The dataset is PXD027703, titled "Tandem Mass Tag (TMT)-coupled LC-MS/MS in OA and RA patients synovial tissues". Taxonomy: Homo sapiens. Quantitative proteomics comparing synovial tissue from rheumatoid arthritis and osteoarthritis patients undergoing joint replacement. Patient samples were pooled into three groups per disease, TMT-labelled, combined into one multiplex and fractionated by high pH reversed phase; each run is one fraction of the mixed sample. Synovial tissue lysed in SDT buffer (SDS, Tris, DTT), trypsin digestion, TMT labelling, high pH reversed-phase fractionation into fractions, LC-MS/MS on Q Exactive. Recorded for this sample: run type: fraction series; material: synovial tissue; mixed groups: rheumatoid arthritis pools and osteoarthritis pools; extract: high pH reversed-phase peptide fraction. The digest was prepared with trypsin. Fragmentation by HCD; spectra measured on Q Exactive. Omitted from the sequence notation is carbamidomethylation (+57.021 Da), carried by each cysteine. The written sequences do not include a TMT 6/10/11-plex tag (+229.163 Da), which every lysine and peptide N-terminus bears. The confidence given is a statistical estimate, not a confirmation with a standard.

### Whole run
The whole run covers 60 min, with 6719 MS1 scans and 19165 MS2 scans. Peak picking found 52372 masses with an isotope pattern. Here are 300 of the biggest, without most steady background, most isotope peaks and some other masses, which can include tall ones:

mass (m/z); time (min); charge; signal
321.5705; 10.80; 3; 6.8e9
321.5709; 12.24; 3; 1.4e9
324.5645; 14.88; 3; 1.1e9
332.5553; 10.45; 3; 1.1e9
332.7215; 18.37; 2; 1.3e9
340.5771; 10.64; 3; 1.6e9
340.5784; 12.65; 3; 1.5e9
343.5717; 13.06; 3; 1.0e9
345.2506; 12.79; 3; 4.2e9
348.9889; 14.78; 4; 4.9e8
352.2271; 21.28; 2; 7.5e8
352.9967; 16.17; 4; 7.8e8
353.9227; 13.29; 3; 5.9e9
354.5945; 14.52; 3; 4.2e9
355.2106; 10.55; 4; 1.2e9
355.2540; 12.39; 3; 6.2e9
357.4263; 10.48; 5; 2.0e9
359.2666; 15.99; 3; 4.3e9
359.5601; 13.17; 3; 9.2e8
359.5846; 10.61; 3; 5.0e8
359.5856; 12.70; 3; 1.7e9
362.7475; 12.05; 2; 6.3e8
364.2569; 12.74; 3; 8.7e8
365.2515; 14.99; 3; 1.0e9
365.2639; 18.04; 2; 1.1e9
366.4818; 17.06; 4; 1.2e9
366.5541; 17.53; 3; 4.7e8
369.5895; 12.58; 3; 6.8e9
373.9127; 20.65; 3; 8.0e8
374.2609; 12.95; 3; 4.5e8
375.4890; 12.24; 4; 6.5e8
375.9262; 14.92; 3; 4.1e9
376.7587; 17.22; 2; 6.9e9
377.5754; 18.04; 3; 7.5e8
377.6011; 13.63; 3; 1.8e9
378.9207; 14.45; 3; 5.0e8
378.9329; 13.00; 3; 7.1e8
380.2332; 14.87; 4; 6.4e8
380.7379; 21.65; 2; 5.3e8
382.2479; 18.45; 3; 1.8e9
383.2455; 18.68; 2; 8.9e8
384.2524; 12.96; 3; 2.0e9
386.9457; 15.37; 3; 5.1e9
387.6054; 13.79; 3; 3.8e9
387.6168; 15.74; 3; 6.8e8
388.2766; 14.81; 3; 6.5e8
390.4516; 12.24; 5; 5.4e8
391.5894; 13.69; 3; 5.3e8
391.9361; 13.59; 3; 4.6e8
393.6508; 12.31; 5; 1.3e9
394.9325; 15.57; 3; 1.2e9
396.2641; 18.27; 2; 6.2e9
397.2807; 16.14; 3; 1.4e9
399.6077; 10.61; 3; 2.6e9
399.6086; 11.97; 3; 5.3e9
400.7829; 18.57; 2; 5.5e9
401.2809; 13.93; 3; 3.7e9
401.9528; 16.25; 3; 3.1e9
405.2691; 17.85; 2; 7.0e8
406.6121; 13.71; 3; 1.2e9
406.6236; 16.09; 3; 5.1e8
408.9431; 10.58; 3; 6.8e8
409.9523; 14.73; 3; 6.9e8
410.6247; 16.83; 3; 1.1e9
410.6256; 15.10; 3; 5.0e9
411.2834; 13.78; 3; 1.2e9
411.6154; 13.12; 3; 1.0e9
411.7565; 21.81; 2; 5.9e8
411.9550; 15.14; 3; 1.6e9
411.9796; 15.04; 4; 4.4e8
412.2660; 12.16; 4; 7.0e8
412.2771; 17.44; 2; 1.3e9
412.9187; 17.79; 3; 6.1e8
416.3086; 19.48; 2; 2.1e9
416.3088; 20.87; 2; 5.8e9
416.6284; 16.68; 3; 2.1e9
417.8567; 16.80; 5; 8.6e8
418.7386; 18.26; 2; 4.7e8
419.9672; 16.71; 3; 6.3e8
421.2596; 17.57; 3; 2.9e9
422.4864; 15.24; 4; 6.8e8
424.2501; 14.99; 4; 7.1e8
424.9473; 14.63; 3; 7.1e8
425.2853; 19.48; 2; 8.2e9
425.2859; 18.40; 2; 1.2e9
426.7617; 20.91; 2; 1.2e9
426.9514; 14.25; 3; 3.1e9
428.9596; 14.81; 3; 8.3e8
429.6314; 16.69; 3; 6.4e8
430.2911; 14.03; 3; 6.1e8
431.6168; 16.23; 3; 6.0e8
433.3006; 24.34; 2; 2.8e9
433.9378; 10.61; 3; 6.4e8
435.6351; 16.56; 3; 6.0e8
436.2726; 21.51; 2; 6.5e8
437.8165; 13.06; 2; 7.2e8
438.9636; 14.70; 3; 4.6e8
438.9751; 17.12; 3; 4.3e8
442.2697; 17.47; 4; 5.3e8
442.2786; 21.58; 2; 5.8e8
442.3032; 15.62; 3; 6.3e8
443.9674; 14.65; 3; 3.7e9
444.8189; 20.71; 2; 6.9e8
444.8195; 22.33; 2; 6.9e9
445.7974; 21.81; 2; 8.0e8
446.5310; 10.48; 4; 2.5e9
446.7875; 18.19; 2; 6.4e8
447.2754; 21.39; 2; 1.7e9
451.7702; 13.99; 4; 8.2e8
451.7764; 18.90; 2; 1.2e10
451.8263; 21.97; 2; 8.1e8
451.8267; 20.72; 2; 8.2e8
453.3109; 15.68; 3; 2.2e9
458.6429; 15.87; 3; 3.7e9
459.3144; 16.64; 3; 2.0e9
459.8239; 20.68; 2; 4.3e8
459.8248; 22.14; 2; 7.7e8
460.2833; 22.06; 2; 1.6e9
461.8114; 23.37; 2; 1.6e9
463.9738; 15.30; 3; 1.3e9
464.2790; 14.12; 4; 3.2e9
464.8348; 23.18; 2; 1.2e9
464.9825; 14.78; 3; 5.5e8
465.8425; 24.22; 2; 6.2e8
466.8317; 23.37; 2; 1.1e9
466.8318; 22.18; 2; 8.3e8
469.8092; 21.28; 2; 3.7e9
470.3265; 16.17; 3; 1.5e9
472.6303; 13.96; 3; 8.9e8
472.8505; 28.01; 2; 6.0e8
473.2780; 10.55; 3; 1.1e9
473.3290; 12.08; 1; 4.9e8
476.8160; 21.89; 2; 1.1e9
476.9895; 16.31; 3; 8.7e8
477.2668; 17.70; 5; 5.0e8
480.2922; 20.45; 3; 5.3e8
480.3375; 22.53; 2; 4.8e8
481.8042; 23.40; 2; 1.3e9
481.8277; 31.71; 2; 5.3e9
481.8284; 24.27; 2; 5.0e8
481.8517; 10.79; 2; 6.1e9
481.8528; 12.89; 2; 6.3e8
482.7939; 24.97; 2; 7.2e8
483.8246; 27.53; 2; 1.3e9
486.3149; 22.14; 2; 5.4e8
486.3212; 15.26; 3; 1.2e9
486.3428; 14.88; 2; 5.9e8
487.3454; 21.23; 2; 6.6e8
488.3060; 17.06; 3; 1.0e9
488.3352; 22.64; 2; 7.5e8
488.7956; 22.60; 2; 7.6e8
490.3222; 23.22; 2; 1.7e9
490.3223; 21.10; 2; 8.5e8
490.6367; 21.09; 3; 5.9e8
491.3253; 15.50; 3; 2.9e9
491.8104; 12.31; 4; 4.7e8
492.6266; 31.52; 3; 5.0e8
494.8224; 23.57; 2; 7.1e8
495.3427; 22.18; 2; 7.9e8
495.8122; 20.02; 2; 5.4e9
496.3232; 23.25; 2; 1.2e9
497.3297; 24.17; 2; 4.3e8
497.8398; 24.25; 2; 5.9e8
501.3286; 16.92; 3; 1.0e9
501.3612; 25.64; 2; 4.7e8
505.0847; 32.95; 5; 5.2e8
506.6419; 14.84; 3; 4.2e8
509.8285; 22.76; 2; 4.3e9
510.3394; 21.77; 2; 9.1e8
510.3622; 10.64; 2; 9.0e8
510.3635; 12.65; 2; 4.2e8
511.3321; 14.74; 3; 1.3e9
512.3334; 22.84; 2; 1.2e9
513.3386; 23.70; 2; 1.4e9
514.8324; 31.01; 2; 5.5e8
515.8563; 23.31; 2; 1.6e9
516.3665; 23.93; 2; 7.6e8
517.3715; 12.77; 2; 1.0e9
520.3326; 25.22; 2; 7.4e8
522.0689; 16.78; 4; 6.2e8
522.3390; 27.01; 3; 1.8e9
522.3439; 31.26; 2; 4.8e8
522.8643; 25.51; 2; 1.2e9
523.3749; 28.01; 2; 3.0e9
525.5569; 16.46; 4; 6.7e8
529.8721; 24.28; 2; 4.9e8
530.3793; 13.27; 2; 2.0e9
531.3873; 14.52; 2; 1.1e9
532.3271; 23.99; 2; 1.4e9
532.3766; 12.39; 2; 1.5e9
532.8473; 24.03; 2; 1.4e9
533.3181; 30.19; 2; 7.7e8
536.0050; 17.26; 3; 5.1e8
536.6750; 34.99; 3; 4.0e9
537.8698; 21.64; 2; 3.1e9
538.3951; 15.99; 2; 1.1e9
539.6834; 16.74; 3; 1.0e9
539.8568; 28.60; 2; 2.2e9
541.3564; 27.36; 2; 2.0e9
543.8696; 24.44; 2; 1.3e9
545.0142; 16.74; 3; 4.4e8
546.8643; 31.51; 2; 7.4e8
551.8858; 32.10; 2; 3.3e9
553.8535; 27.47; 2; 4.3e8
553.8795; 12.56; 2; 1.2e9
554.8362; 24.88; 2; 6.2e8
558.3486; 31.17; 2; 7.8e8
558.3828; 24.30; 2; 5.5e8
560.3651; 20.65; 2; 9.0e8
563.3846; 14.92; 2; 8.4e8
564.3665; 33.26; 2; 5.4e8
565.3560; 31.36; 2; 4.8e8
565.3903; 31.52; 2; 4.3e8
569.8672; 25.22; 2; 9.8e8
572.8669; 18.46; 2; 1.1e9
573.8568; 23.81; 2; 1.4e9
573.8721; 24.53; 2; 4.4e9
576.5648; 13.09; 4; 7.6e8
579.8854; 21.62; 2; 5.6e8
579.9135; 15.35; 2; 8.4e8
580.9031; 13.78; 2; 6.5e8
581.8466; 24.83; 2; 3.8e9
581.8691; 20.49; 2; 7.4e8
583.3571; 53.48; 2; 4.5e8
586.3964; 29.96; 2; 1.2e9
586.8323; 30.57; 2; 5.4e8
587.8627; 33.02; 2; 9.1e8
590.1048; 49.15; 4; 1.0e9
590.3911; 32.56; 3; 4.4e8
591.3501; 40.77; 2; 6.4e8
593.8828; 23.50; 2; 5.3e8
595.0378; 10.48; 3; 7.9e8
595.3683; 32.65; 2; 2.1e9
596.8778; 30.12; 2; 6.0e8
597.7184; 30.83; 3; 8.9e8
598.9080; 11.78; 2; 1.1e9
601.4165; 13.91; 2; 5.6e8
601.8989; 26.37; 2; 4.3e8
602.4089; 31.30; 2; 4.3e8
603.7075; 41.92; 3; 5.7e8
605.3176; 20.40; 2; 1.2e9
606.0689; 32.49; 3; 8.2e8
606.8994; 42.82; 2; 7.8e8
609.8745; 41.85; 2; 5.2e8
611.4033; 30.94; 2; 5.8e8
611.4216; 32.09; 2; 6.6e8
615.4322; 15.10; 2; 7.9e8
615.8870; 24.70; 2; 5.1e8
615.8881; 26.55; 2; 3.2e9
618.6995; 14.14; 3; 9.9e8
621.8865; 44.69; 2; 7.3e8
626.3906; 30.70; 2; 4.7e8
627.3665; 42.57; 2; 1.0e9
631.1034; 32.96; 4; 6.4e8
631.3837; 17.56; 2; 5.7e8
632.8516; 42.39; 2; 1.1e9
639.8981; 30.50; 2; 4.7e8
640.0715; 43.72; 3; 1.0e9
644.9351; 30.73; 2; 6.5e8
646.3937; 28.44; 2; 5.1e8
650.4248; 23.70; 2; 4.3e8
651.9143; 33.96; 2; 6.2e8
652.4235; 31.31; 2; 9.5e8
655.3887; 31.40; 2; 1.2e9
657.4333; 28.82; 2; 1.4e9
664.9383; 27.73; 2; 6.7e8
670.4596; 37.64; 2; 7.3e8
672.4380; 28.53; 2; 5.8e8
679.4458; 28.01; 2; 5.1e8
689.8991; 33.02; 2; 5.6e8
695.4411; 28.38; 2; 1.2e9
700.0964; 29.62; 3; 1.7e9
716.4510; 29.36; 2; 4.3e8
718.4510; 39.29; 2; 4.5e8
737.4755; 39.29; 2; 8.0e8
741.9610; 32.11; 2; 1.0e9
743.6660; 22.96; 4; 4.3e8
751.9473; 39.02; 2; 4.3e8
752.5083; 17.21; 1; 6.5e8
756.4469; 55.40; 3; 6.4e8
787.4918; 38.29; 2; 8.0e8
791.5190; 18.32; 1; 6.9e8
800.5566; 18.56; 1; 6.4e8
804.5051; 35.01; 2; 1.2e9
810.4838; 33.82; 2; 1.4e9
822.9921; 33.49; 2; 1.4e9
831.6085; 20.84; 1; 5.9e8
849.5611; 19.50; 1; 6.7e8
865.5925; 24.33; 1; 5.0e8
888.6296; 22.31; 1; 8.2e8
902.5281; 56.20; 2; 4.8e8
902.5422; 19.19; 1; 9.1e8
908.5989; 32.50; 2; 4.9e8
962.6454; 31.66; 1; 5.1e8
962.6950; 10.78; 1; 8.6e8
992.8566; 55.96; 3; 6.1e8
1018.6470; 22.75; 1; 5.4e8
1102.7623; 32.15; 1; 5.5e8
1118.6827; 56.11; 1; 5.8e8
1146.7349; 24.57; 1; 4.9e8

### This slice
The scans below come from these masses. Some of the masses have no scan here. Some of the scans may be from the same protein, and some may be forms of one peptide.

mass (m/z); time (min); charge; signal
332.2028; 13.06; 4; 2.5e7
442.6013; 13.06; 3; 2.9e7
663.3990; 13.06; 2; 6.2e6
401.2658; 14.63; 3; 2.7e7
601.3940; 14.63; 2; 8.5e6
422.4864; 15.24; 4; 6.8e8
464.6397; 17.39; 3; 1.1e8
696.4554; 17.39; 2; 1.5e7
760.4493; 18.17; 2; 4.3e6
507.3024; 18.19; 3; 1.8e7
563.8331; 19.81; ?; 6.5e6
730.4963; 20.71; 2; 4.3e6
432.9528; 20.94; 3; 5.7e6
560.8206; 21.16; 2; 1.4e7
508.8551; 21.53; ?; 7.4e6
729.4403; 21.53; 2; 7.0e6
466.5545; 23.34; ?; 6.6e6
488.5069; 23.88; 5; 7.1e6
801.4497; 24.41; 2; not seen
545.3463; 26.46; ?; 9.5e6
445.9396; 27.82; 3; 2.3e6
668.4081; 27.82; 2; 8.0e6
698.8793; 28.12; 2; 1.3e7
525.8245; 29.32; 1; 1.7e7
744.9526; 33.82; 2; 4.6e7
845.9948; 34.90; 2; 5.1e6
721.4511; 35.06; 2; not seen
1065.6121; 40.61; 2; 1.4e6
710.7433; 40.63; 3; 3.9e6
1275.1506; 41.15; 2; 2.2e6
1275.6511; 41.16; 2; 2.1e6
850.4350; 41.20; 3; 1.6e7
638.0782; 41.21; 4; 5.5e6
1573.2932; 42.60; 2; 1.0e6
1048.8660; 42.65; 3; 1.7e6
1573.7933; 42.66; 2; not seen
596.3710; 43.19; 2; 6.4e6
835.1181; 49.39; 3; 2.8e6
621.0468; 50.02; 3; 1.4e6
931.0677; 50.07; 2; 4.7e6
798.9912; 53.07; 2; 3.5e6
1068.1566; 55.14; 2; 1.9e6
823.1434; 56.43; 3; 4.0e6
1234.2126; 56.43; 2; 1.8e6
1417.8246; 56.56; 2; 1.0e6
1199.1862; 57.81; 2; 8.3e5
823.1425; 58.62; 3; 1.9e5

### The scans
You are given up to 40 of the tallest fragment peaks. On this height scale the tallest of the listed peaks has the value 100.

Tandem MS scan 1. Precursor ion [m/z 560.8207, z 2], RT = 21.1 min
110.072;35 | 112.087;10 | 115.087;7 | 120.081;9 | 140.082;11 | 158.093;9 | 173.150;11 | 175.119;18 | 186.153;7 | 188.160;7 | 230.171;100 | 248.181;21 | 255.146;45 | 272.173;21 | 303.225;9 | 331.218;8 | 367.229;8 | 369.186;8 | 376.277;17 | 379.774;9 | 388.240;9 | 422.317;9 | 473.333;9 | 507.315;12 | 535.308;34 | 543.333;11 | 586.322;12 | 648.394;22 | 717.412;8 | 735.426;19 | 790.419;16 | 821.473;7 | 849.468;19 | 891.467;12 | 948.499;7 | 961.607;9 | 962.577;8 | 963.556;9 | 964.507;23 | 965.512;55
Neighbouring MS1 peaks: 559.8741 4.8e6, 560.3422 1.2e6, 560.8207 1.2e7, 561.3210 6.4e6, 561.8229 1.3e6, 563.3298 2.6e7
Peaks accounted for:
230.171,whole tag
255.146,y2-NH3
535.308,b3
648.394,b4
272.173,y2
849.468,b6
735.426,b5
175.119,y1
790.419,y7
507.315,a3
112.087,imm(R-NH3)
120.081,imm(F)
158.093,y1-NH3
388.240,b2
303.225,a1
717.412,b5-H2O
369.186,y3-NH3
331.218,b1
821.473,a6
First choice: TGFLSNPR (confidence 99%)
From: Cartilage intermediate layer protein 1 (CILP, O75339)

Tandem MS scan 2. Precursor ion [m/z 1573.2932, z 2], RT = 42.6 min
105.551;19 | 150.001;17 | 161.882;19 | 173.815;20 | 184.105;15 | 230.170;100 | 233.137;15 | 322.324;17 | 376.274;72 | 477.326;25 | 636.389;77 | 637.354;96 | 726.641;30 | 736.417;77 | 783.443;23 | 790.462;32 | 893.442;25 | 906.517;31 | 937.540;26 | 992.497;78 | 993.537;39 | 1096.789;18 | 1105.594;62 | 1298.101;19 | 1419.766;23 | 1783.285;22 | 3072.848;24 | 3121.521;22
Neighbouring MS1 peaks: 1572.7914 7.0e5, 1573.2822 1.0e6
Peaks accounted for:
230.170,whole tag
637.354,y3
992.497,b7
736.417,y4
376.274,y1
1105.594,b8
906.517,y6
893.442,b6
477.326,y2
1419.766,y11
First choice: TGPCFTVISNQMCQGQLSGIVCTK isolated at M+1 (confidence 85%)
From: Fibrillin-1 (FBN1, P35555)

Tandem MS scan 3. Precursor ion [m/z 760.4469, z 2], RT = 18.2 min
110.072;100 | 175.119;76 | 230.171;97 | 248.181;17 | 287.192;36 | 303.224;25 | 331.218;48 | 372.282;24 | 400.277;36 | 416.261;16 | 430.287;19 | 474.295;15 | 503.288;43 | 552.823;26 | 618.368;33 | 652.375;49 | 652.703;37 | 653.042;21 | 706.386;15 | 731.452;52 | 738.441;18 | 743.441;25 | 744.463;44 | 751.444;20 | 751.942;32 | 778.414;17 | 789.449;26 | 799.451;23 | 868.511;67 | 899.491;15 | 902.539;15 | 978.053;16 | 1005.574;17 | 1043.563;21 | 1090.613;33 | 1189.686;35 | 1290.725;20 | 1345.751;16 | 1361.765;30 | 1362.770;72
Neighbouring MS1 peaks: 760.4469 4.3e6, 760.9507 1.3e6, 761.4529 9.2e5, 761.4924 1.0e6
Peaks accounted for:
110.072,imm(H)
230.171,whole tag
175.119,y1
868.511,b6
731.452,b5
331.218,b1
503.288,b7++
1189.686,y10
1090.613,y9
618.368,b4
751.942,precursor-NH3++
552.823,b8++
789.449,y6
303.224,a1
751.444,precursor-H2O++
430.287,b2
1005.574,b7
416.261,y3
902.539,y7
First choice: TVSTLHHVLQR (confidence 90%)
From: Pyridoxal kinase (PDXK, O00764)

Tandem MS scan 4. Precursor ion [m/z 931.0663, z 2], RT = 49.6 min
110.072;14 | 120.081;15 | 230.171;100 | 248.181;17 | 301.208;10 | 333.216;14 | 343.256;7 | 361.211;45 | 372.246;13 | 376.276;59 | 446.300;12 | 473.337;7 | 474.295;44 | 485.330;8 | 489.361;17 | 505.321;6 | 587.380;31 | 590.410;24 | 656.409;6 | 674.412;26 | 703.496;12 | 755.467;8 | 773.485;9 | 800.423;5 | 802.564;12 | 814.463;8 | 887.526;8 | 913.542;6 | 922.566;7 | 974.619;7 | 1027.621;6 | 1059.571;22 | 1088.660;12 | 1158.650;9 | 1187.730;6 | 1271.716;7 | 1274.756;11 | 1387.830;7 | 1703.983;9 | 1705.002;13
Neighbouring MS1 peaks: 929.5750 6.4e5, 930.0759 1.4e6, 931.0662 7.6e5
Peaks accounted for:
230.171,whole tag
376.276,y1
361.211,b1
474.295,b2
587.380,b3
674.412,b4
590.410,y3
1059.571,b8
489.361,y2
333.216,a1
802.564,y5
1088.660,y8
446.300,a2
703.496,y4
1274.756,y10
773.485,b5
1158.650,b9
887.526,b6
755.467,b5-H2O
1387.830,y11
974.619,y7
1271.716,b10
922.566,precursor-NH3++
656.409,b4-H2O
1187.730,y9
First choice: MIISVNGDVITIK (confidence 99%)
From: Fatty acid-binding protein, adipocyte (FABP4, P15090)

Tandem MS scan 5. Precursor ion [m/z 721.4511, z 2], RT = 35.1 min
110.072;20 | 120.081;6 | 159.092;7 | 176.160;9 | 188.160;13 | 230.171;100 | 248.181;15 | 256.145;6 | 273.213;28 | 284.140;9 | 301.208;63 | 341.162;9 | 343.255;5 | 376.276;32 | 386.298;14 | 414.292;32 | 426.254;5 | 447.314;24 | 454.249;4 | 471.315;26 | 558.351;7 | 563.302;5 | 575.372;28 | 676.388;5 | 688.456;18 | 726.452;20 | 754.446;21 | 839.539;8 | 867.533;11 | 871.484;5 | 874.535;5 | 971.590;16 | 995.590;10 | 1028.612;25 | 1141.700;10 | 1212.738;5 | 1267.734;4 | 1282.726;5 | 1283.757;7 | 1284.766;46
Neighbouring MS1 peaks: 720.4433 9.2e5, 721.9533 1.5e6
Peaks accounted for:
230.171,whole tag
301.208,b1
414.292,b2
376.276,y1
575.372,y3
273.213,a1
471.315,b3
1028.612,y7
447.314,y2
754.446,b5
726.452,a5
688.456,y4
971.590,y6
386.298,a2
867.533,b6
1141.700,y8
995.590,b7
341.162,internal GPW
284.140,internal PW
839.539,a6
558.351,y3-NH3
159.092,imm(W)
256.145,internal PW-CO
874.535,y5
454.249,internal IGPW
First choice: AIGPWIQAK (confidence 99%)
From: Alpha-actinin-3 (ACTN3, Q08043)

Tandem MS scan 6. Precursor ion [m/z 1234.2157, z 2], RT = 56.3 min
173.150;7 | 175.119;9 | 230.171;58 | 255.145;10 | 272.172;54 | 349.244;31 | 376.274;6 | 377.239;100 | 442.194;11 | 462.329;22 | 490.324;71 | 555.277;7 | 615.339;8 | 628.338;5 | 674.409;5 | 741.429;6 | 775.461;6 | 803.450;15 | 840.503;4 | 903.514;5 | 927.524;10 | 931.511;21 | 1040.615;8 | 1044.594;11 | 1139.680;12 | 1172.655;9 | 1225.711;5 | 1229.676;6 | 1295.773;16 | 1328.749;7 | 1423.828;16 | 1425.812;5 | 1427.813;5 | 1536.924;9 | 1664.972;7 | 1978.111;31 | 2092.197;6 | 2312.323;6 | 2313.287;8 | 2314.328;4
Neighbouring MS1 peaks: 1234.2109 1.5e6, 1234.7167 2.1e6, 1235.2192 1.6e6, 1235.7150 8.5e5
Peaks accounted for:
377.239,b1
490.324,b2
230.171,whole tag
272.172,y2
1978.111,y18
349.244,a1
462.329,a2
931.511,b6
1423.828,y13
1295.773,y12
803.450,b5
1139.680,y10
1044.594,b7
442.194,internal PSEQ
927.524,y8
255.145,y2-NH3
1172.655,b8
1536.924,y14
175.119,y1
1040.615,y9
1664.972,y15
1328.749,b10
555.277,internal PSEQI
1229.676,b9
741.429,y6
775.461,a5
674.409,b4
628.338,y5
903.514,a6
1427.813,b11
840.503,y7
First choice: FLPSEQIQGVVISVINLEPR (confidence 99%)
From: Cartilage intermediate layer protein 1 (CILP, O75339)

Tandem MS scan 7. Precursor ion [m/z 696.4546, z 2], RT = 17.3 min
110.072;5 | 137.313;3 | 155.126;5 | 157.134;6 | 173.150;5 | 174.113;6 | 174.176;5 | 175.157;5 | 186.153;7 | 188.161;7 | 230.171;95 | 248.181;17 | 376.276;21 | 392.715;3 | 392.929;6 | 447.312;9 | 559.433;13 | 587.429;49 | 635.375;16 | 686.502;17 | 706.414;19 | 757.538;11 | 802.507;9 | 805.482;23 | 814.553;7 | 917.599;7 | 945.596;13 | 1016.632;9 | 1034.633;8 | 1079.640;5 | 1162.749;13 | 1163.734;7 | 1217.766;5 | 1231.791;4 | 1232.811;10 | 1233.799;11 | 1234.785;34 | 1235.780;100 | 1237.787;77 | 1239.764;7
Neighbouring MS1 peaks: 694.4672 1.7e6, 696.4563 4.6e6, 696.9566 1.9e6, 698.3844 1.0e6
Peaks accounted for:
230.171,whole tag
587.429,b1
805.482,y6
376.276,y1
706.414,y5
686.502,b2
635.375,y4
559.433,a1
945.596,b5
757.538,b3
447.312,y2
1016.632,b6
814.553,b4
917.599,a5
First choice: KVAGMAK (confidence 99%)
From: Fatty acid-binding protein, adipocyte (FABP4, P15090)

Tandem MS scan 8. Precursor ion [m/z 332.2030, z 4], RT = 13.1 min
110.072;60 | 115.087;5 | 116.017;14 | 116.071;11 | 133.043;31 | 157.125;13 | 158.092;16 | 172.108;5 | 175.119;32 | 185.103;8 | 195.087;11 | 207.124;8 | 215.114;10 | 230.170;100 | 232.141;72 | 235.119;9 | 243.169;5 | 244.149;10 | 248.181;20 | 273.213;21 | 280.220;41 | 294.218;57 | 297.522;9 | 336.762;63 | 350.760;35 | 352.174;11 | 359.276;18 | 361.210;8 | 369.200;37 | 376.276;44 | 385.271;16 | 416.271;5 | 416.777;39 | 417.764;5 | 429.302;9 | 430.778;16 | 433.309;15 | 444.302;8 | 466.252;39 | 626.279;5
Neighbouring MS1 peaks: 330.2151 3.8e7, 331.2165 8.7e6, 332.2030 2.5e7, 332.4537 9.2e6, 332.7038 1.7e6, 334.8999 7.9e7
Peaks accounted for:
230.170,whole tag
232.141,y2
110.072,imm(H)
294.218,b1++
466.252,y4
369.200,y3
350.760,b2++
175.119,y1
133.043,imm(C(cam))
430.778,b3++
158.092,y1-NH3
352.174,y3-NH3
195.087,internal HG
215.114,y2-NH3
235.119,internal PH
207.124,internal PH-CO
185.103,y3++
626.279,y5
First choice: KLCPHGR (confidence 99%)
From: Fibrillin-1 (FBN1, P35555)

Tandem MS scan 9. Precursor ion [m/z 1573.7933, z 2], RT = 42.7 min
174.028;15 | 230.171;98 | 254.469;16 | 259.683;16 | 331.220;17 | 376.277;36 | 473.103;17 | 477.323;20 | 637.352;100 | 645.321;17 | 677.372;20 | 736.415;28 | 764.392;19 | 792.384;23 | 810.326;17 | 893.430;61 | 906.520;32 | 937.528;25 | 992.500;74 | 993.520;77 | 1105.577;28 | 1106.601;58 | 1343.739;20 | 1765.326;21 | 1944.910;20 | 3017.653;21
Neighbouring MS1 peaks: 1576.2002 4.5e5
Peaks accounted for:
637.352,y3
230.171,whole tag
992.500,b7
893.430,b6
376.277,y1
906.520,y6
1105.577,b8
736.415,y4
792.384,b5
477.323,y2
764.392,a5
645.321,b4
331.220,b1
First choice: TGPCFTVISNQMCQGQLSGIVCTK isolated at M+2 (confidence 80%) or TGPCFTVISN(deam)QMCQGQLSGIVCTK isolated at M+1 (confidence 5%)
From: Fibrillin-1 (FBN1, P35555)

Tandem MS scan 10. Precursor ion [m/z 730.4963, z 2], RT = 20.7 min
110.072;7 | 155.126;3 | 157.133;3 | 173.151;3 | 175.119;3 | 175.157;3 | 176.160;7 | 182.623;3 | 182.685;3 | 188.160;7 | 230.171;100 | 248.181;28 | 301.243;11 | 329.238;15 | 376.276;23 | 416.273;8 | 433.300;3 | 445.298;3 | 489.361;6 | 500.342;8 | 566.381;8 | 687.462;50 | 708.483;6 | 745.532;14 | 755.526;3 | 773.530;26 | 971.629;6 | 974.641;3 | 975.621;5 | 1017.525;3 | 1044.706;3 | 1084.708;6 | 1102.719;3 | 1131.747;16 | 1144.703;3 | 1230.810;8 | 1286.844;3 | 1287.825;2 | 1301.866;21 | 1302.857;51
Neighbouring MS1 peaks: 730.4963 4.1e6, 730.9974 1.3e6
Peaks accounted for:
230.171,whole tag
687.462,y4
773.530,b3
376.276,y1
1131.747,y6
329.238,b1
745.532,a3
301.243,a1
566.381,y6++
416.273,b2
1084.708,b6
971.629,b5
489.361,y2
755.526,b3-H2O
First choice: VSKPTLK (confidence 95%)
From: Acetyl-CoA acetyltransferase, mitochondrial (ACAT1, P24752)

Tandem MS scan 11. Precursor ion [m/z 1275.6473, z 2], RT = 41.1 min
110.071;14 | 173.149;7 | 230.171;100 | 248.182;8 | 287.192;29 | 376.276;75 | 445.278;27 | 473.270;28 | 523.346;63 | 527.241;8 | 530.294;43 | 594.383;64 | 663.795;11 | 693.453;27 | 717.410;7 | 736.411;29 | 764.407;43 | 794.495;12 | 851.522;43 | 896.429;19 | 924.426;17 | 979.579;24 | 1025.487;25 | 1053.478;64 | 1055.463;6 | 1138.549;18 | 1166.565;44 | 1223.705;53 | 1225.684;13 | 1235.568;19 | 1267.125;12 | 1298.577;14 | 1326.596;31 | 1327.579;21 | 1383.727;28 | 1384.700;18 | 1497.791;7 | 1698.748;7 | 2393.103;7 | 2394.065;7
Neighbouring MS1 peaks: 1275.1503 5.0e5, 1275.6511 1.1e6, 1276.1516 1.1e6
Peaks accounted for:
230.171,whole tag
376.276,y1
594.383,y3
1053.478,b7
523.346,y2
1223.705,y9
1166.565,b8
530.294,b3
851.522,y6
764.407,b5
1326.596,b9
287.192,b1
736.411,a5
1383.727,y10
473.270,b2
693.453,y4
445.278,a2
1025.487,a7
979.579,y7
924.426,b6
110.071,imm(H)
794.495,y5
663.795,b9++
First choice: GWGPHCEICPFQGTVAFK isolated at M+1 (confidence 99%)
From: Fibrillin-1 (FBN1, P35555)

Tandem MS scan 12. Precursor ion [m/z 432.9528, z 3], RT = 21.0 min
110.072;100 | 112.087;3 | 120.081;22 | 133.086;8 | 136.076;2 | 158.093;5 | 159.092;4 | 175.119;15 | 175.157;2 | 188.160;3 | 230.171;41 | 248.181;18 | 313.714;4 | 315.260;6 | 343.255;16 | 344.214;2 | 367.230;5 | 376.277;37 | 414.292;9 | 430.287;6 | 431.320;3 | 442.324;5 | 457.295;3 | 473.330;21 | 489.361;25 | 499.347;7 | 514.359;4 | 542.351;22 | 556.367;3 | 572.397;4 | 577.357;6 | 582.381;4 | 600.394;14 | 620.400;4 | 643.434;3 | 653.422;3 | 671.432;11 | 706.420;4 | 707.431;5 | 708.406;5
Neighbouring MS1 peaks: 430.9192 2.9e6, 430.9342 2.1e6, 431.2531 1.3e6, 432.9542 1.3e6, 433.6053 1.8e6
Peaks accounted for:
110.072,imm(H)
230.171,whole tag
376.277,y1
489.361,y2
343.255,b1
600.394,b4
671.432,b5
499.347,b3
315.260,a1
442.324,b2
582.381,b4-H2O
572.397,a4
313.714,y3++
653.422,b5-H2O
643.434,a5
First choice: LVGTAHLK (confidence 95%)
From: Coiled-coil and C2 domain-containing protein 1B (CC2D1B, Q5T0F9)

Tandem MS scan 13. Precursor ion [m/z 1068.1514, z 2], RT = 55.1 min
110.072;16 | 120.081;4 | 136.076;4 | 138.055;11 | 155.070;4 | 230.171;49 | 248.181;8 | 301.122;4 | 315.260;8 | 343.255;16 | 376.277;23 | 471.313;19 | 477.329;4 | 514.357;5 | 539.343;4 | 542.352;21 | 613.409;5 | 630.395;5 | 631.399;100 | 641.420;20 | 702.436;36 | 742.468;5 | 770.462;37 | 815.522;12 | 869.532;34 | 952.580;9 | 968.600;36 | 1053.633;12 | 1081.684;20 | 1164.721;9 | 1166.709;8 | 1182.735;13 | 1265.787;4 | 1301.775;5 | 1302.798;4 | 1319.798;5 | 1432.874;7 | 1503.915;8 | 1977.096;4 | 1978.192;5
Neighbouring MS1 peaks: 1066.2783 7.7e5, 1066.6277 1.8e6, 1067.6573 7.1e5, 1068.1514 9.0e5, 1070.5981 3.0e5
Peaks accounted for:
631.399,y4
230.171,whole tag
770.462,b5
702.436,y5
968.600,b7
869.532,b6
376.277,y1
542.352,b3
641.420,b4
1081.684,b8
471.313,b2
343.255,b1
110.072,imm(H)
1182.735,b9
1053.633,y8
815.522,y6
1164.721,b9-H2O
952.580,y7
1166.709,y9
315.260,a1
1503.915,b12
1432.874,b11
514.357,a3
1319.798,b10
1301.775,b10-H2O
742.468,a5
1265.787,y10
477.329,y2
First choice: LQAVEVVITHLAPGTK isolated at M+1 (confidence 90%)
From: Calcium-regulated heat-stable protein 1 (CARHSP1, Q9Y2V2)

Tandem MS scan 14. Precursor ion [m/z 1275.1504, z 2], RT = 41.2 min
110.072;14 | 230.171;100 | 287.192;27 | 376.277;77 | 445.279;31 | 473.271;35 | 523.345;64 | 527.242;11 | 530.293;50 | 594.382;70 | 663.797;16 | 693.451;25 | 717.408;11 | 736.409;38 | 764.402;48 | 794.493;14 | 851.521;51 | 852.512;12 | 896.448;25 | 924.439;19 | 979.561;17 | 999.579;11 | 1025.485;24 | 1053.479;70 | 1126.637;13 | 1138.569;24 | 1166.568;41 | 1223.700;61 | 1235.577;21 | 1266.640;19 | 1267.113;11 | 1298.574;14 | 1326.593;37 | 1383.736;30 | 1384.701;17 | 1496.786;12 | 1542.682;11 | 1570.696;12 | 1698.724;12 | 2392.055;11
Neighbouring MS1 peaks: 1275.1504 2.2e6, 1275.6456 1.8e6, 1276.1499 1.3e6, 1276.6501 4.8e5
Peaks accounted for:
230.171,whole tag
376.277,y1
594.382,y3
1053.479,b7
523.345,y2
1223.700,y9
851.521,y6
530.293,b3
764.402,b5
1166.568,b8
736.409,a5
1326.593,b9
473.271,b2
445.279,a2
1383.736,y10
287.192,b1
693.451,y4
1025.485,a7
1138.569,a8
924.439,b6
1266.640,precursor-NH3++
663.797,b9++
110.072,imm(H)
794.493,y5
1126.637,y8
1570.696,b11
First choice: GWGPHCEICPFQGTVAFK (confidence 99%)
From: Fibrillin-1 (FBN1, P35555)

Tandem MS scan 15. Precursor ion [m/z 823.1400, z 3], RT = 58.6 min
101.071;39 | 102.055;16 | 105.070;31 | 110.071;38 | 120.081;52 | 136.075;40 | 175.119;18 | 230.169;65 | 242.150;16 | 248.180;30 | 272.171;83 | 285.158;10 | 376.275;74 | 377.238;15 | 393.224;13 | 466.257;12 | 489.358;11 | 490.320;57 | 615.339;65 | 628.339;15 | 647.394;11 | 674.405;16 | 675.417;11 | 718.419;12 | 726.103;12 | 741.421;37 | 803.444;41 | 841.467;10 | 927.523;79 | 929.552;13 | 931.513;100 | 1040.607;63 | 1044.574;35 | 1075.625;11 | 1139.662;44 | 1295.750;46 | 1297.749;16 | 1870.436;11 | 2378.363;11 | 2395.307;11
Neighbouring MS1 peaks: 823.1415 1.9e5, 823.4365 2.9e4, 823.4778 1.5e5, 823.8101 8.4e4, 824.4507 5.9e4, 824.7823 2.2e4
The same neutral mass as scan 6, in a different charge state, but 2 min later. Shared peaks include that scan's y1, y2, y5, y6, y8, y9, y10 and y12.
Peaks accounted for:
931.513,b6
272.171,y2
927.523,y8
230.169,whole tag
1040.607,y9
490.320,b2
120.081,imm(F)
1295.750,y12
1139.662,y10
803.444,b5
101.071,imm(Q)
741.421,y6
1044.574,b7
175.119,y1
674.405,b4
242.150,internal QI
102.055,imm(E)
628.339,y5
377.238,b1
First choice: FLPSEQIQGVVISVINLEPR (confidence 90%)
From: Cartilage intermediate layer protein 1 (CILP, O75339)

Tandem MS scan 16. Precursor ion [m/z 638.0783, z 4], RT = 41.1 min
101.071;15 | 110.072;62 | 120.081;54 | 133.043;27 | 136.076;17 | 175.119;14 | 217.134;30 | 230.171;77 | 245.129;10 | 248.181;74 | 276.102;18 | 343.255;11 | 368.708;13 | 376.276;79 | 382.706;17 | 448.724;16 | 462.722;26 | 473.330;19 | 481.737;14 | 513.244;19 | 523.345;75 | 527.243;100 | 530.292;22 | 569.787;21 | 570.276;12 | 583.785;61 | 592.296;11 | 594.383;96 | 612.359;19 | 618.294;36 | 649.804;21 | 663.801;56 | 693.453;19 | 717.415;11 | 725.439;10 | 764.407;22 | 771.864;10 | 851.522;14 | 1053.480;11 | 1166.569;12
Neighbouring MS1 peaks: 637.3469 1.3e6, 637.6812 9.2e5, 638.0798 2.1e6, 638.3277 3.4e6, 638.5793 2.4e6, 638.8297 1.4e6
Same neutral mass as scan 14, in a different charge state and at about the same time. Recurring here: scan 14's b7, b8, b9++, y1, y2, y3, y4 and y6.
Peaks accounted for:
527.243,b7++
594.383,y3
376.276,y1
230.171,whole tag
523.345,y2
110.072,imm(H)
583.785,b8++
663.801,b9++
120.081,imm(F)
217.134,internal PF-CO
133.043,imm(C(cam))
462.722,b6++
764.407,b5
530.292,b3
693.453,y4
612.359,y9++
382.706,b5++
101.071,imm(Q)
851.522,y6
1166.569,b8
1053.480,b7
245.129,internal PF
First choice: GWGPHCEICPFQGTVAFK (confidence 99%)
From: Fibrillin-1 (FBN1, P35555)

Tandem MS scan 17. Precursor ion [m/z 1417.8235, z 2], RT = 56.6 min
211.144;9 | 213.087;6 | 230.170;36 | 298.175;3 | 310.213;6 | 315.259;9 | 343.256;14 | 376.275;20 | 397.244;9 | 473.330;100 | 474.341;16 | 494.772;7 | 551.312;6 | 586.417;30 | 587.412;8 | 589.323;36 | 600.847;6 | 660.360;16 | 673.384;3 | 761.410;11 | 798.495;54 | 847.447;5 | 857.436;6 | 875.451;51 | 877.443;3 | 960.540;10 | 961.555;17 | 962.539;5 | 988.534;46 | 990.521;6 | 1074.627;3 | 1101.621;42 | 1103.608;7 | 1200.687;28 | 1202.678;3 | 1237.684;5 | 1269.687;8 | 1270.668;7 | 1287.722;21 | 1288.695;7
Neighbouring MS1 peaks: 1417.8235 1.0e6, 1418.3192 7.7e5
Peaks accounted for:
473.330,y2
798.495,y5
875.451,b6
988.534,b7
1101.621,b8
230.170,whole tag
589.323,b3
586.417,y3
1200.687,b9
1287.722,b10
376.275,y1
961.555,y6
660.360,b4
343.256,b1
761.410,b5
960.540,a7
211.144,internal PL
315.259,a1
397.244,internal LVSP
310.213,internal PLV
857.436,b6-H2O
213.087,internal PD
298.175,internal SPL
First choice: IMDATNILVSPLVYLYPDIPK isolated at M+1 (confidence 99%)
From: Signal transducer and activator of transcription 3 (STAT3, P40763)

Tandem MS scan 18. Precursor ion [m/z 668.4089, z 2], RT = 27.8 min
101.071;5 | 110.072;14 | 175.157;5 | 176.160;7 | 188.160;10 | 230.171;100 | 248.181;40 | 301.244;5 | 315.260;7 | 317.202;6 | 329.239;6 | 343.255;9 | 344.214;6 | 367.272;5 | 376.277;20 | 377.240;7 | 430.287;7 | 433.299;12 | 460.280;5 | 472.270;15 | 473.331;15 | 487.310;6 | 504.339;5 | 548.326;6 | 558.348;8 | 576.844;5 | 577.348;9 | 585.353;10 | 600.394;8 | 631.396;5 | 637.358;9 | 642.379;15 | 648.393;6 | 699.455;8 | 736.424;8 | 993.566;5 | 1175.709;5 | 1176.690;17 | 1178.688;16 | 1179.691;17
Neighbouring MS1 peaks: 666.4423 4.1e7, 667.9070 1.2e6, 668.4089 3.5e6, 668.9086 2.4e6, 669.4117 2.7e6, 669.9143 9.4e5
Peaks accounted for:
230.171,whole tag
376.277,y1
343.255,b1
637.358,y3
736.424,y4
600.394,b4
430.287,b2
315.260,a1
487.310,b3
993.566,y7
First choice: LSGIVCTK (confidence 99%)
From: Fibrillin-1 (FBN1, P35555)

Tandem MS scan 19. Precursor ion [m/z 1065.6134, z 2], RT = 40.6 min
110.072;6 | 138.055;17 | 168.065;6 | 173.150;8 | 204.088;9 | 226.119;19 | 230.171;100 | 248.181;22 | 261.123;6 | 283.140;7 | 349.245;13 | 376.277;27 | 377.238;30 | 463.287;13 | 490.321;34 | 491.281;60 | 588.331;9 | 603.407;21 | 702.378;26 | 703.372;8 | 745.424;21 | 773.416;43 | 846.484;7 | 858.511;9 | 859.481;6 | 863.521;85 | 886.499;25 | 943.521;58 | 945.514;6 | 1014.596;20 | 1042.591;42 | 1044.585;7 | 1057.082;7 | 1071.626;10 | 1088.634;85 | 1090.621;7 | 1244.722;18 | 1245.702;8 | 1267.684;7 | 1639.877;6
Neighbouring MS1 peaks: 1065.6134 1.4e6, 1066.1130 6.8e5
Peaks accounted for:
230.171,whole tag
1088.634,y7
863.521,y5
491.281,b2
943.521,b7
773.416,b5
1042.591,b8
490.321,y2
377.238,b1
376.277,y1
702.378,b4
886.499,b6
745.424,a5
603.407,y3
1014.596,a8
226.119,internal PQ
1244.722,y9
463.287,a2
349.245,a1
588.331,b3
846.484,y5-NH3
283.140,internal PNA
261.123,internal PY
First choice: FNPNAIGVPQPYLNK (confidence 99%)
From: Cartilage intermediate layer protein 1 (CILP, O75339)

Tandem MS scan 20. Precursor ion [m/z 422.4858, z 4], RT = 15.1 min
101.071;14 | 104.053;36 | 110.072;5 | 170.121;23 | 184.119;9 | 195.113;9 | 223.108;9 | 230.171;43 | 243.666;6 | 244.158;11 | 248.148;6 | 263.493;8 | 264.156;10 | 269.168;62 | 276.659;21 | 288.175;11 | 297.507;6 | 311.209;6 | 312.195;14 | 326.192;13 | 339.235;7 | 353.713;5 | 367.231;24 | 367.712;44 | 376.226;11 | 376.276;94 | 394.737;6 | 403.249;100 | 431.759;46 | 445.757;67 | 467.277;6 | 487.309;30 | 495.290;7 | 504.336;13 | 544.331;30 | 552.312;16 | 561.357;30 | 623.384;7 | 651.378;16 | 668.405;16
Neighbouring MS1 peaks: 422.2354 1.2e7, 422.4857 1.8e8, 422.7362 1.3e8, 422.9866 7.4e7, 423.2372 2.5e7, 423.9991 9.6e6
Peaks accounted for: -
First choice: unassigned

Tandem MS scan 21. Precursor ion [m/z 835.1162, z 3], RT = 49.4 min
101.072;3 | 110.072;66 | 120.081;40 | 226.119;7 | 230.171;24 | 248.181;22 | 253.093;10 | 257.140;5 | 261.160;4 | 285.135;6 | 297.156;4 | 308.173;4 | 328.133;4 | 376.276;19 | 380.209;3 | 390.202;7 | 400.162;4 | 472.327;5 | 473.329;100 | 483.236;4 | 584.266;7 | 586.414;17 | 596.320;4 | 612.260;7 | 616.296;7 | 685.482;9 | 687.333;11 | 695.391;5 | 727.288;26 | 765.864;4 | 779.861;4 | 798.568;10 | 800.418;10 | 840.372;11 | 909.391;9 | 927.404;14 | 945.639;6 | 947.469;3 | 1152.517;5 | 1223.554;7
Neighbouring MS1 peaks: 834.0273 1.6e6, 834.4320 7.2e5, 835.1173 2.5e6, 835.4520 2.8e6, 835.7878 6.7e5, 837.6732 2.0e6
Peaks accounted for: -
First choice: not identified

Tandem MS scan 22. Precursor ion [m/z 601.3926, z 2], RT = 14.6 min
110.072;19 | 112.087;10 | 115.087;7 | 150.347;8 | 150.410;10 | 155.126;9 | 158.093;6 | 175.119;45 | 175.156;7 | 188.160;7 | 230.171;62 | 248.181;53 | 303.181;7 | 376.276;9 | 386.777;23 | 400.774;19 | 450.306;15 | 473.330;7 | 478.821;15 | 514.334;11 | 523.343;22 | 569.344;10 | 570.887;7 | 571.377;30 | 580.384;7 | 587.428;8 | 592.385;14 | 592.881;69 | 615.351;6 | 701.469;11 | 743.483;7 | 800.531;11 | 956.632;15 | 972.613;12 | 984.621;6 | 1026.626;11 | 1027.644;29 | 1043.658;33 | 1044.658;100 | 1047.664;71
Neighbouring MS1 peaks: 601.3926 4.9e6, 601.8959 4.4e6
Peaks accounted for:
592.881,precursor-NH3++
230.171,whole tag
175.119,y1
478.821,b5++
956.632,b5
450.306,b4++
592.385,precursor-H2O++
701.469,b2
514.334,b6++
800.531,b3
112.087,imm(R-NH3)
587.428,b1
303.181,y3
615.351,y6
158.093,y1-NH3
First choice: KNVVGAR (confidence 98%)
From: 14-3-3 protein eta (YWHAH, Q04917) (or a close relative)

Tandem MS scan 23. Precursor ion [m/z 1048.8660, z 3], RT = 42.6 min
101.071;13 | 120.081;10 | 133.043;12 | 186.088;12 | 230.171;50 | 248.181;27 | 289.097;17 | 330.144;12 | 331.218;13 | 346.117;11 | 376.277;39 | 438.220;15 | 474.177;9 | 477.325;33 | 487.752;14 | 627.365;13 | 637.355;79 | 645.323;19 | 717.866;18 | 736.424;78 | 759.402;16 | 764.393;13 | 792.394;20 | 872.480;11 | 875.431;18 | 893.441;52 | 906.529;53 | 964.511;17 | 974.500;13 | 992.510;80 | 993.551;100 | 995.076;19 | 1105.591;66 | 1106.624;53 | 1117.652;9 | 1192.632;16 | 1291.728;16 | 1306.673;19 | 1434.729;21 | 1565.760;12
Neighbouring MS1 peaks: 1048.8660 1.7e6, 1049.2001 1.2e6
Against scan 18, the neutral mass is about 1808.77 Da heavier. Recurring here: that scan's y1, y3 and y4.
Peaks accounted for:
992.510,b7
637.355,y3
736.424,y4
1105.591,b8
906.529,y6
893.441,b6
230.171,whole tag
376.277,y1
477.325,y2
1434.729,b11
792.394,b5
1306.673,b10
645.323,b4
875.431,b6-H2O
289.097,internal CQ
964.511,a7
1291.728,y10
1192.632,b9
764.393,a5
974.500,b7-H2O
331.218,b1
101.071,imm(Q)
330.144,internal SNQ
1565.760,b12
186.088,internal QG
133.043,imm(C(cam))
346.117,internal CQG
120.081,imm(F)
474.177,internal CQGQ
First choice: TGPCFTVISNQMCQGQLSGIVCTK (confidence 99%)
From: Fibrillin-1 (FBN1, P35555)

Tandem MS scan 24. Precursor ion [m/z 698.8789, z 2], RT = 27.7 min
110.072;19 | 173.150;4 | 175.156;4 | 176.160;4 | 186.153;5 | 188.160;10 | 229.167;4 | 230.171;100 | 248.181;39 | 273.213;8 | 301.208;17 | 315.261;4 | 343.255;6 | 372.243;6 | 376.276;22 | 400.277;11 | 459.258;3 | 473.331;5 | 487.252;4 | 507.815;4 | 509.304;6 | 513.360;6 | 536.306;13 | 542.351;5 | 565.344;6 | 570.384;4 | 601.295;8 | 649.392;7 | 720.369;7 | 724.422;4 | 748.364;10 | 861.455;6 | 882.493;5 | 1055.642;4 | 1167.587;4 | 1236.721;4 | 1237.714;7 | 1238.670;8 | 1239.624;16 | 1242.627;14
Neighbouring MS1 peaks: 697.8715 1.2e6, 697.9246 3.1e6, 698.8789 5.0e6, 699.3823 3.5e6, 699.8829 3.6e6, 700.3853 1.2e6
Peaks accounted for:
230.171,whole tag
376.276,y1
536.306,y2
748.364,b4
601.295,b3
720.369,a4
649.392,y3
861.455,b5
487.252,b2
459.258,a2
First choice: PCNFICK (confidence 98%)
From: Fibrillin-1 (FBN1, P35555)

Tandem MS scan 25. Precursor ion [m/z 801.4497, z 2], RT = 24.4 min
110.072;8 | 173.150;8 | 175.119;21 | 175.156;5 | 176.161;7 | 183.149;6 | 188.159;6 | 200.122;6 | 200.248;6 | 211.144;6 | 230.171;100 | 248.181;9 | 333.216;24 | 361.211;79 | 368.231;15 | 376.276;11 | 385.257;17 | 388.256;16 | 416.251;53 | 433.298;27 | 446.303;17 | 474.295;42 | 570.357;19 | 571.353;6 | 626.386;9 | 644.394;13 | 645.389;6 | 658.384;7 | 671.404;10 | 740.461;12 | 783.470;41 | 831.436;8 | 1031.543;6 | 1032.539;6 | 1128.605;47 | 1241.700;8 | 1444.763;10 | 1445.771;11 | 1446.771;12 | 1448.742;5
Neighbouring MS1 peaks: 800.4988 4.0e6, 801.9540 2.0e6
Peaks accounted for:
230.171,whole tag
361.211,b1
1128.605,y8
474.295,b2
433.298,y2
333.216,a1
570.357,y3
446.303,a2
376.276,y1
671.404,y4
110.072,imm(H)
831.436,y5
1241.700,y9
658.384,b4
211.144,internal IP
1032.539,b7
571.353,b3
1031.543,y7
183.149,internal IP-CO
First choice: MIPSLCTHGK (confidence 99%)
From: Fibrillin-1 (FBN1, P35555)

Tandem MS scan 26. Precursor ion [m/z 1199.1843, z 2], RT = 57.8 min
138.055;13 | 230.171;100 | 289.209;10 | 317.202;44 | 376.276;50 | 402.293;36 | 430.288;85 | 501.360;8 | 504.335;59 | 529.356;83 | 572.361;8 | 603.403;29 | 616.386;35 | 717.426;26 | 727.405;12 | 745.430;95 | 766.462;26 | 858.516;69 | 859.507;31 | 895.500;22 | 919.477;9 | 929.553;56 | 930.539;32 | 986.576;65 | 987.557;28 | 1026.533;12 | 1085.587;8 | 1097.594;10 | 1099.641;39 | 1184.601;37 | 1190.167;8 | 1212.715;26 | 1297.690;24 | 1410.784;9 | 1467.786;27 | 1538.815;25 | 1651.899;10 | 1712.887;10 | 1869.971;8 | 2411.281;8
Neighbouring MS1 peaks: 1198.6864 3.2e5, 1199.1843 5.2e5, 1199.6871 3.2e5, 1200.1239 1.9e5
Peaks accounted for:
230.171,whole tag
745.430,b5
430.288,b2
529.356,b3
858.516,b6
986.576,b8
504.335,y2
929.553,b7
376.276,y1
317.202,b1
1099.641,b9
1184.601,y8
402.293,a2
616.386,b4
603.403,y3
1467.786,y11
766.462,y4
1538.815,y12
1297.690,y9
895.500,y5
1026.533,y6
727.405,b5-H2O
289.209,a1
1651.899,y13
1097.594,y7
1410.784,y10
1190.167,precursor-NH3++
501.360,a3
First choice: SIVSELAGLLSAMEYVQK isolated at M+1 (confidence 99%)
From: Signal transducer and activator of transcription 3 (STAT3, P40763)

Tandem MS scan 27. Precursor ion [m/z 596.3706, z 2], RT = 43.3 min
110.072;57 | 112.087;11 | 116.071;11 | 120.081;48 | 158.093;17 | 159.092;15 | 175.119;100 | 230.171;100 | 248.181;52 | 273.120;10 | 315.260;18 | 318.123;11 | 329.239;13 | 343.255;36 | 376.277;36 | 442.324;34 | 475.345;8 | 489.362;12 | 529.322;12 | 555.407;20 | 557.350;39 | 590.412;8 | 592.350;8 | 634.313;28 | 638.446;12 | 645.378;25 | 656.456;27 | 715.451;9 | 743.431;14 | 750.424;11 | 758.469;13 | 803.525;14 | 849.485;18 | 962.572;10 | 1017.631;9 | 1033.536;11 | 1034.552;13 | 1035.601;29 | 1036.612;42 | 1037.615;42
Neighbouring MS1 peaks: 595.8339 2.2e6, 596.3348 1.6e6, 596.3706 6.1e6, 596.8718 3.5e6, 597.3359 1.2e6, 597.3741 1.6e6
Peaks accounted for:
230.171,whole tag
175.119,y1
120.081,imm(F)
343.255,b1
442.324,b2
656.456,b4
555.407,b3
315.260,a1
849.485,y7
158.093,y1-NH3
803.525,b5
638.446,b4-H2O
112.087,imm(R-NH3)
750.424,y6
273.120,y2-NH3
First choice: LVLTFVDR (confidence 99%)
From: Cartilage intermediate layer protein 1 (CILP, O75339)

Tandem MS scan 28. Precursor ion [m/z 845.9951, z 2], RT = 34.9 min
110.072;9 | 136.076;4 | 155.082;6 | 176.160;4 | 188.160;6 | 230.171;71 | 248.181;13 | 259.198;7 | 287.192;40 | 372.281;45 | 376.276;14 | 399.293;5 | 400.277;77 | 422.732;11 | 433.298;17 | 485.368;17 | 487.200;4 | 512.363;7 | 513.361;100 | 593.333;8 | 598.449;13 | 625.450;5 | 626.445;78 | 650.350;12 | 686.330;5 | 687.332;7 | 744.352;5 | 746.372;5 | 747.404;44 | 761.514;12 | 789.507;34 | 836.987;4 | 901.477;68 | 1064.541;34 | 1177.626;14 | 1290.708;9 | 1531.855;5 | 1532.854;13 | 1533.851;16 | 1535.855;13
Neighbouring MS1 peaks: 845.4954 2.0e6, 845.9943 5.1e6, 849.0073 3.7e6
Peaks accounted for: -
First choice: unidentified
Several fragments fit a peptide of similar m/z: GILLYGPPGCGK, charge 2, m/z 845.49; its peaks: y1 376.276, b2 400.277, y2 433.298, b3 513.361, b4 626.445, y4 650.350, y5 747.404, b5 789.507, y7 901.477, y8 1064.541, y9 1177.626, y10 1290.708

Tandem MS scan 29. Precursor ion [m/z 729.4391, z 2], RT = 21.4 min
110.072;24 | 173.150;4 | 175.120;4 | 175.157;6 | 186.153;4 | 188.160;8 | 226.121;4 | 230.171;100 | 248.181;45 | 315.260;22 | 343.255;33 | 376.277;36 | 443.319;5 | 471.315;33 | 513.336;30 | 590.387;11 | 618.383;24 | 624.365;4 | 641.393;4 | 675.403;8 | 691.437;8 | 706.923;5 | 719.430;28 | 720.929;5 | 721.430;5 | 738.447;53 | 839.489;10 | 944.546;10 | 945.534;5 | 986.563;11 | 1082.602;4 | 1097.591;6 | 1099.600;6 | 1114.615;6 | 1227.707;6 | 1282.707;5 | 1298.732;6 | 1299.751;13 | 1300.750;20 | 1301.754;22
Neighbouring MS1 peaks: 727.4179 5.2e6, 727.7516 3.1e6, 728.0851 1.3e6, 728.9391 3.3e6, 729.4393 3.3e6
Peaks accounted for: -
First choice: no reliable match

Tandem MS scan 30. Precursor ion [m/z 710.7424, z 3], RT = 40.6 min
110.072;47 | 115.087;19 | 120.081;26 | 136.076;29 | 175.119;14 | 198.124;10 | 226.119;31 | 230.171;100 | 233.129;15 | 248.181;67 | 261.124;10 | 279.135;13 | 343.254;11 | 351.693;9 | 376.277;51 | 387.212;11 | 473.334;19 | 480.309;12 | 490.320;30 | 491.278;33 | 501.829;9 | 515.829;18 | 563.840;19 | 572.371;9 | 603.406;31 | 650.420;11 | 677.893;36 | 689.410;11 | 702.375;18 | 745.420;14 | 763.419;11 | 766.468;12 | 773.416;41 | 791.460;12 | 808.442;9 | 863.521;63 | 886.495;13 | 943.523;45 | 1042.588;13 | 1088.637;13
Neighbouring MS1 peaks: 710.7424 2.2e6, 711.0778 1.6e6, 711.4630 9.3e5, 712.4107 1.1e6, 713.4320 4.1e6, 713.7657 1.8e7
Same neutral mass as scan 19, at another charge and at about the same time. The peaks in common include that scan's b6, b7, b8, y1, y2, y3, y5 and y7.
Peaks accounted for:
230.171,whole tag
863.521,y5
376.277,y1
943.523,b7
773.416,b5
491.278,b2
226.119,internal PQ
603.406,y3
490.320,y2
136.076,imm(Y)
120.081,imm(F)
702.375,b4
233.129,internal PY-CO
745.420,a5
886.495,b6
1042.588,b8
1088.637,y7
766.468,y4
261.124,internal PY
198.124,internal PQ-CO
First choice: FNPNAIGVPQPYLNK (confidence 99%)
From: Cartilage intermediate layer protein 1 (CILP, O75339)

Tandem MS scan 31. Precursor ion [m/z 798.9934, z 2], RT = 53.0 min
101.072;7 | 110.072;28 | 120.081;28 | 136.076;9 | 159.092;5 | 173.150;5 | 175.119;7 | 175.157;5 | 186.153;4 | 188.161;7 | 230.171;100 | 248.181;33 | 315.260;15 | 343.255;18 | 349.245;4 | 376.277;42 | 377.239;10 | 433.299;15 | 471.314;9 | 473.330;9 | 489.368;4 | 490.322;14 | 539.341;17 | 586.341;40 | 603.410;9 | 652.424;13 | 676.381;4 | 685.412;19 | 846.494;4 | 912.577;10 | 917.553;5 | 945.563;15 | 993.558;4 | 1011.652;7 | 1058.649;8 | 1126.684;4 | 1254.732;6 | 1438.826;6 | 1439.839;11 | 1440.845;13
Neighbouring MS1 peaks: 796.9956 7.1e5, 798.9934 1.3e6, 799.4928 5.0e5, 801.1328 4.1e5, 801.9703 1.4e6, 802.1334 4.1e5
Peaks accounted for:
230.171,whole tag
376.277,y1
586.341,b3
120.081,imm(F)
685.412,b4
343.255,b1
539.341,y2
945.563,b6
315.260,a1
652.424,y3
912.577,y5
136.076,imm(Y)
471.314,b2
1058.649,b7
1011.652,y6
101.072,imm(Q)
1254.732,y8
1126.684,y7
First choice: IQDVLFLYK (confidence 99%)
From: Protein FAM234A (FAM234A, Q9H0X4)
Looks chimeric with: FLLFGIQDGK, charge 2, m/z 798.49; its peaks: y2 433.299, b2 490.322, b3 603.410, y4 676.381, y6 846.494, y7 993.558

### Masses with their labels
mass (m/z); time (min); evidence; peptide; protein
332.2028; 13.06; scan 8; KLCPHGR; FBN1
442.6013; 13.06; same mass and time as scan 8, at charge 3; KLCPHGR; FBN1
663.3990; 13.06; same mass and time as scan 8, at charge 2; KLCPHGR; FBN1
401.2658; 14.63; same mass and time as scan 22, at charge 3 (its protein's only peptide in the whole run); KNVVGAR; YWHAH (or a close relative) (rests on one peptide)
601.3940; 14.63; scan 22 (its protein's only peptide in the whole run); KNVVGAR; YWHAH (or a close relative) (rests on one peptide)
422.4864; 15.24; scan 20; unlabelled; -
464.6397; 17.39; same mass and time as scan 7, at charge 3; KVAGMAK; FABP4
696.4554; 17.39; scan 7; KVAGMAK; FABP4
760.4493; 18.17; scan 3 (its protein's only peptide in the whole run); TVSTLHHVLQR; PDXK (rests on one peptide)
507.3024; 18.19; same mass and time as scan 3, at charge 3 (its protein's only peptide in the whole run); TVSTLHHVLQR; PDXK (rests on one peptide)
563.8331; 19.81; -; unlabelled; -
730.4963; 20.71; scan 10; VSKPTLK; ACAT1
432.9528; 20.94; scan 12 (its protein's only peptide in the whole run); LVGTAHLK; CC2D1B (rests on one peptide)
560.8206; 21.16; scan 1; TGFLSNPR; CILP
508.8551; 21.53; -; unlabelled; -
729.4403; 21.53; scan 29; unlabelled; -
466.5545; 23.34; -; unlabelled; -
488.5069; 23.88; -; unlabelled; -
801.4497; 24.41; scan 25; MIPSLCTHGK; FBN1
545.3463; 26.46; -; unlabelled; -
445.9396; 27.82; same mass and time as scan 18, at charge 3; LSGIVCTK; FBN1
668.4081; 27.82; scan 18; LSGIVCTK; FBN1
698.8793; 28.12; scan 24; PCNFICK; FBN1
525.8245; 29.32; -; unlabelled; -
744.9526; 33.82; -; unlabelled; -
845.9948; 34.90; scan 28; unlabelled; -
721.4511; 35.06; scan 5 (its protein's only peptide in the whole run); AIGPWIQAK; ACTN3 (rests on one peptide)
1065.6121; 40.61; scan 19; FNPNAIGVPQPYLNK; CILP
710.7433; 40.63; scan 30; FNPNAIGVPQPYLNK; CILP
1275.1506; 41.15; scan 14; GWGPHCEICPFQGTVAFK; FBN1
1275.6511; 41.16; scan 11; GWGPHCEICPFQGTVAFK isolated at M+1; FBN1
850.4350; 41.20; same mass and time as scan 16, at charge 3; GWGPHCEICPFQGTVAFK; FBN1
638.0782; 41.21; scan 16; GWGPHCEICPFQGTVAFK; FBN1
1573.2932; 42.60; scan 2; TGPCFTVISNQMCQGQLSGIVCTK isolated at M+1; FBN1
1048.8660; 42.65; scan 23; TGPCFTVISNQMCQGQLSGIVCTK; FBN1
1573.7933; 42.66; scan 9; TGPCFTVISNQMCQGQLSGIVCTK isolated at M+2 (uncertain); FBN1
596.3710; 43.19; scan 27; LVLTFVDR; CILP
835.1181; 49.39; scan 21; unlabelled; -
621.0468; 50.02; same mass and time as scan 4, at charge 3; MIISVNGDVITIK; FABP4
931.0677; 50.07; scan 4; MIISVNGDVITIK; FABP4
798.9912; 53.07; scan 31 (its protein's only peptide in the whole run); IQDVLFLYK; FAM234A (rests on one peptide)
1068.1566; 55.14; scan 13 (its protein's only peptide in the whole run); LQAVEVVITHLAPGTK isolated at M+1; CARHSP1 (rests on one peptide)
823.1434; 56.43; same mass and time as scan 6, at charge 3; FLPSEQIQGVVISVINLEPR; CILP
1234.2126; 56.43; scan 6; FLPSEQIQGVVISVINLEPR; CILP
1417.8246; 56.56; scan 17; IMDATNILVSPLVYLYPDIPK isolated at M+1; STAT3
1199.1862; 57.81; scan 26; SIVSELAGLLSAMEYVQK isolated at M+1; STAT3
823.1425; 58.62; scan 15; FLPSEQIQGVVISVINLEPR; CILP

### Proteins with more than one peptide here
- Scans 1, 6, 15, 19, 27 and 30: 4 peptides of Cartilage intermediate layer protein 1 (CILP, O75339). These scans cover residues 537-544, 764-791 and 842-856 of its 1184 residues.
- Scans 2, 8, 9, 11, 14, 16, 18, 23, 24 and 25: 6 peptides of Fibrillin-1 (FBN1, P35555). These scans cover residues 183-206, 1034-1043, 2370-2394 and 2454-2460 of its 2871 residues.
- Scans 4 and 7: 2 peptides of Fatty acid-binding protein, adipocyte (FABP4, P15090). These scans cover residues 32-38 and 41-53 of its 132 residues.
- Scans 17 and 26: 2 peptides of Signal transducer and activator of transcription 3 (STAT3, P40763). These scans cover residues 216-233 and 659-679 of its 770 residues.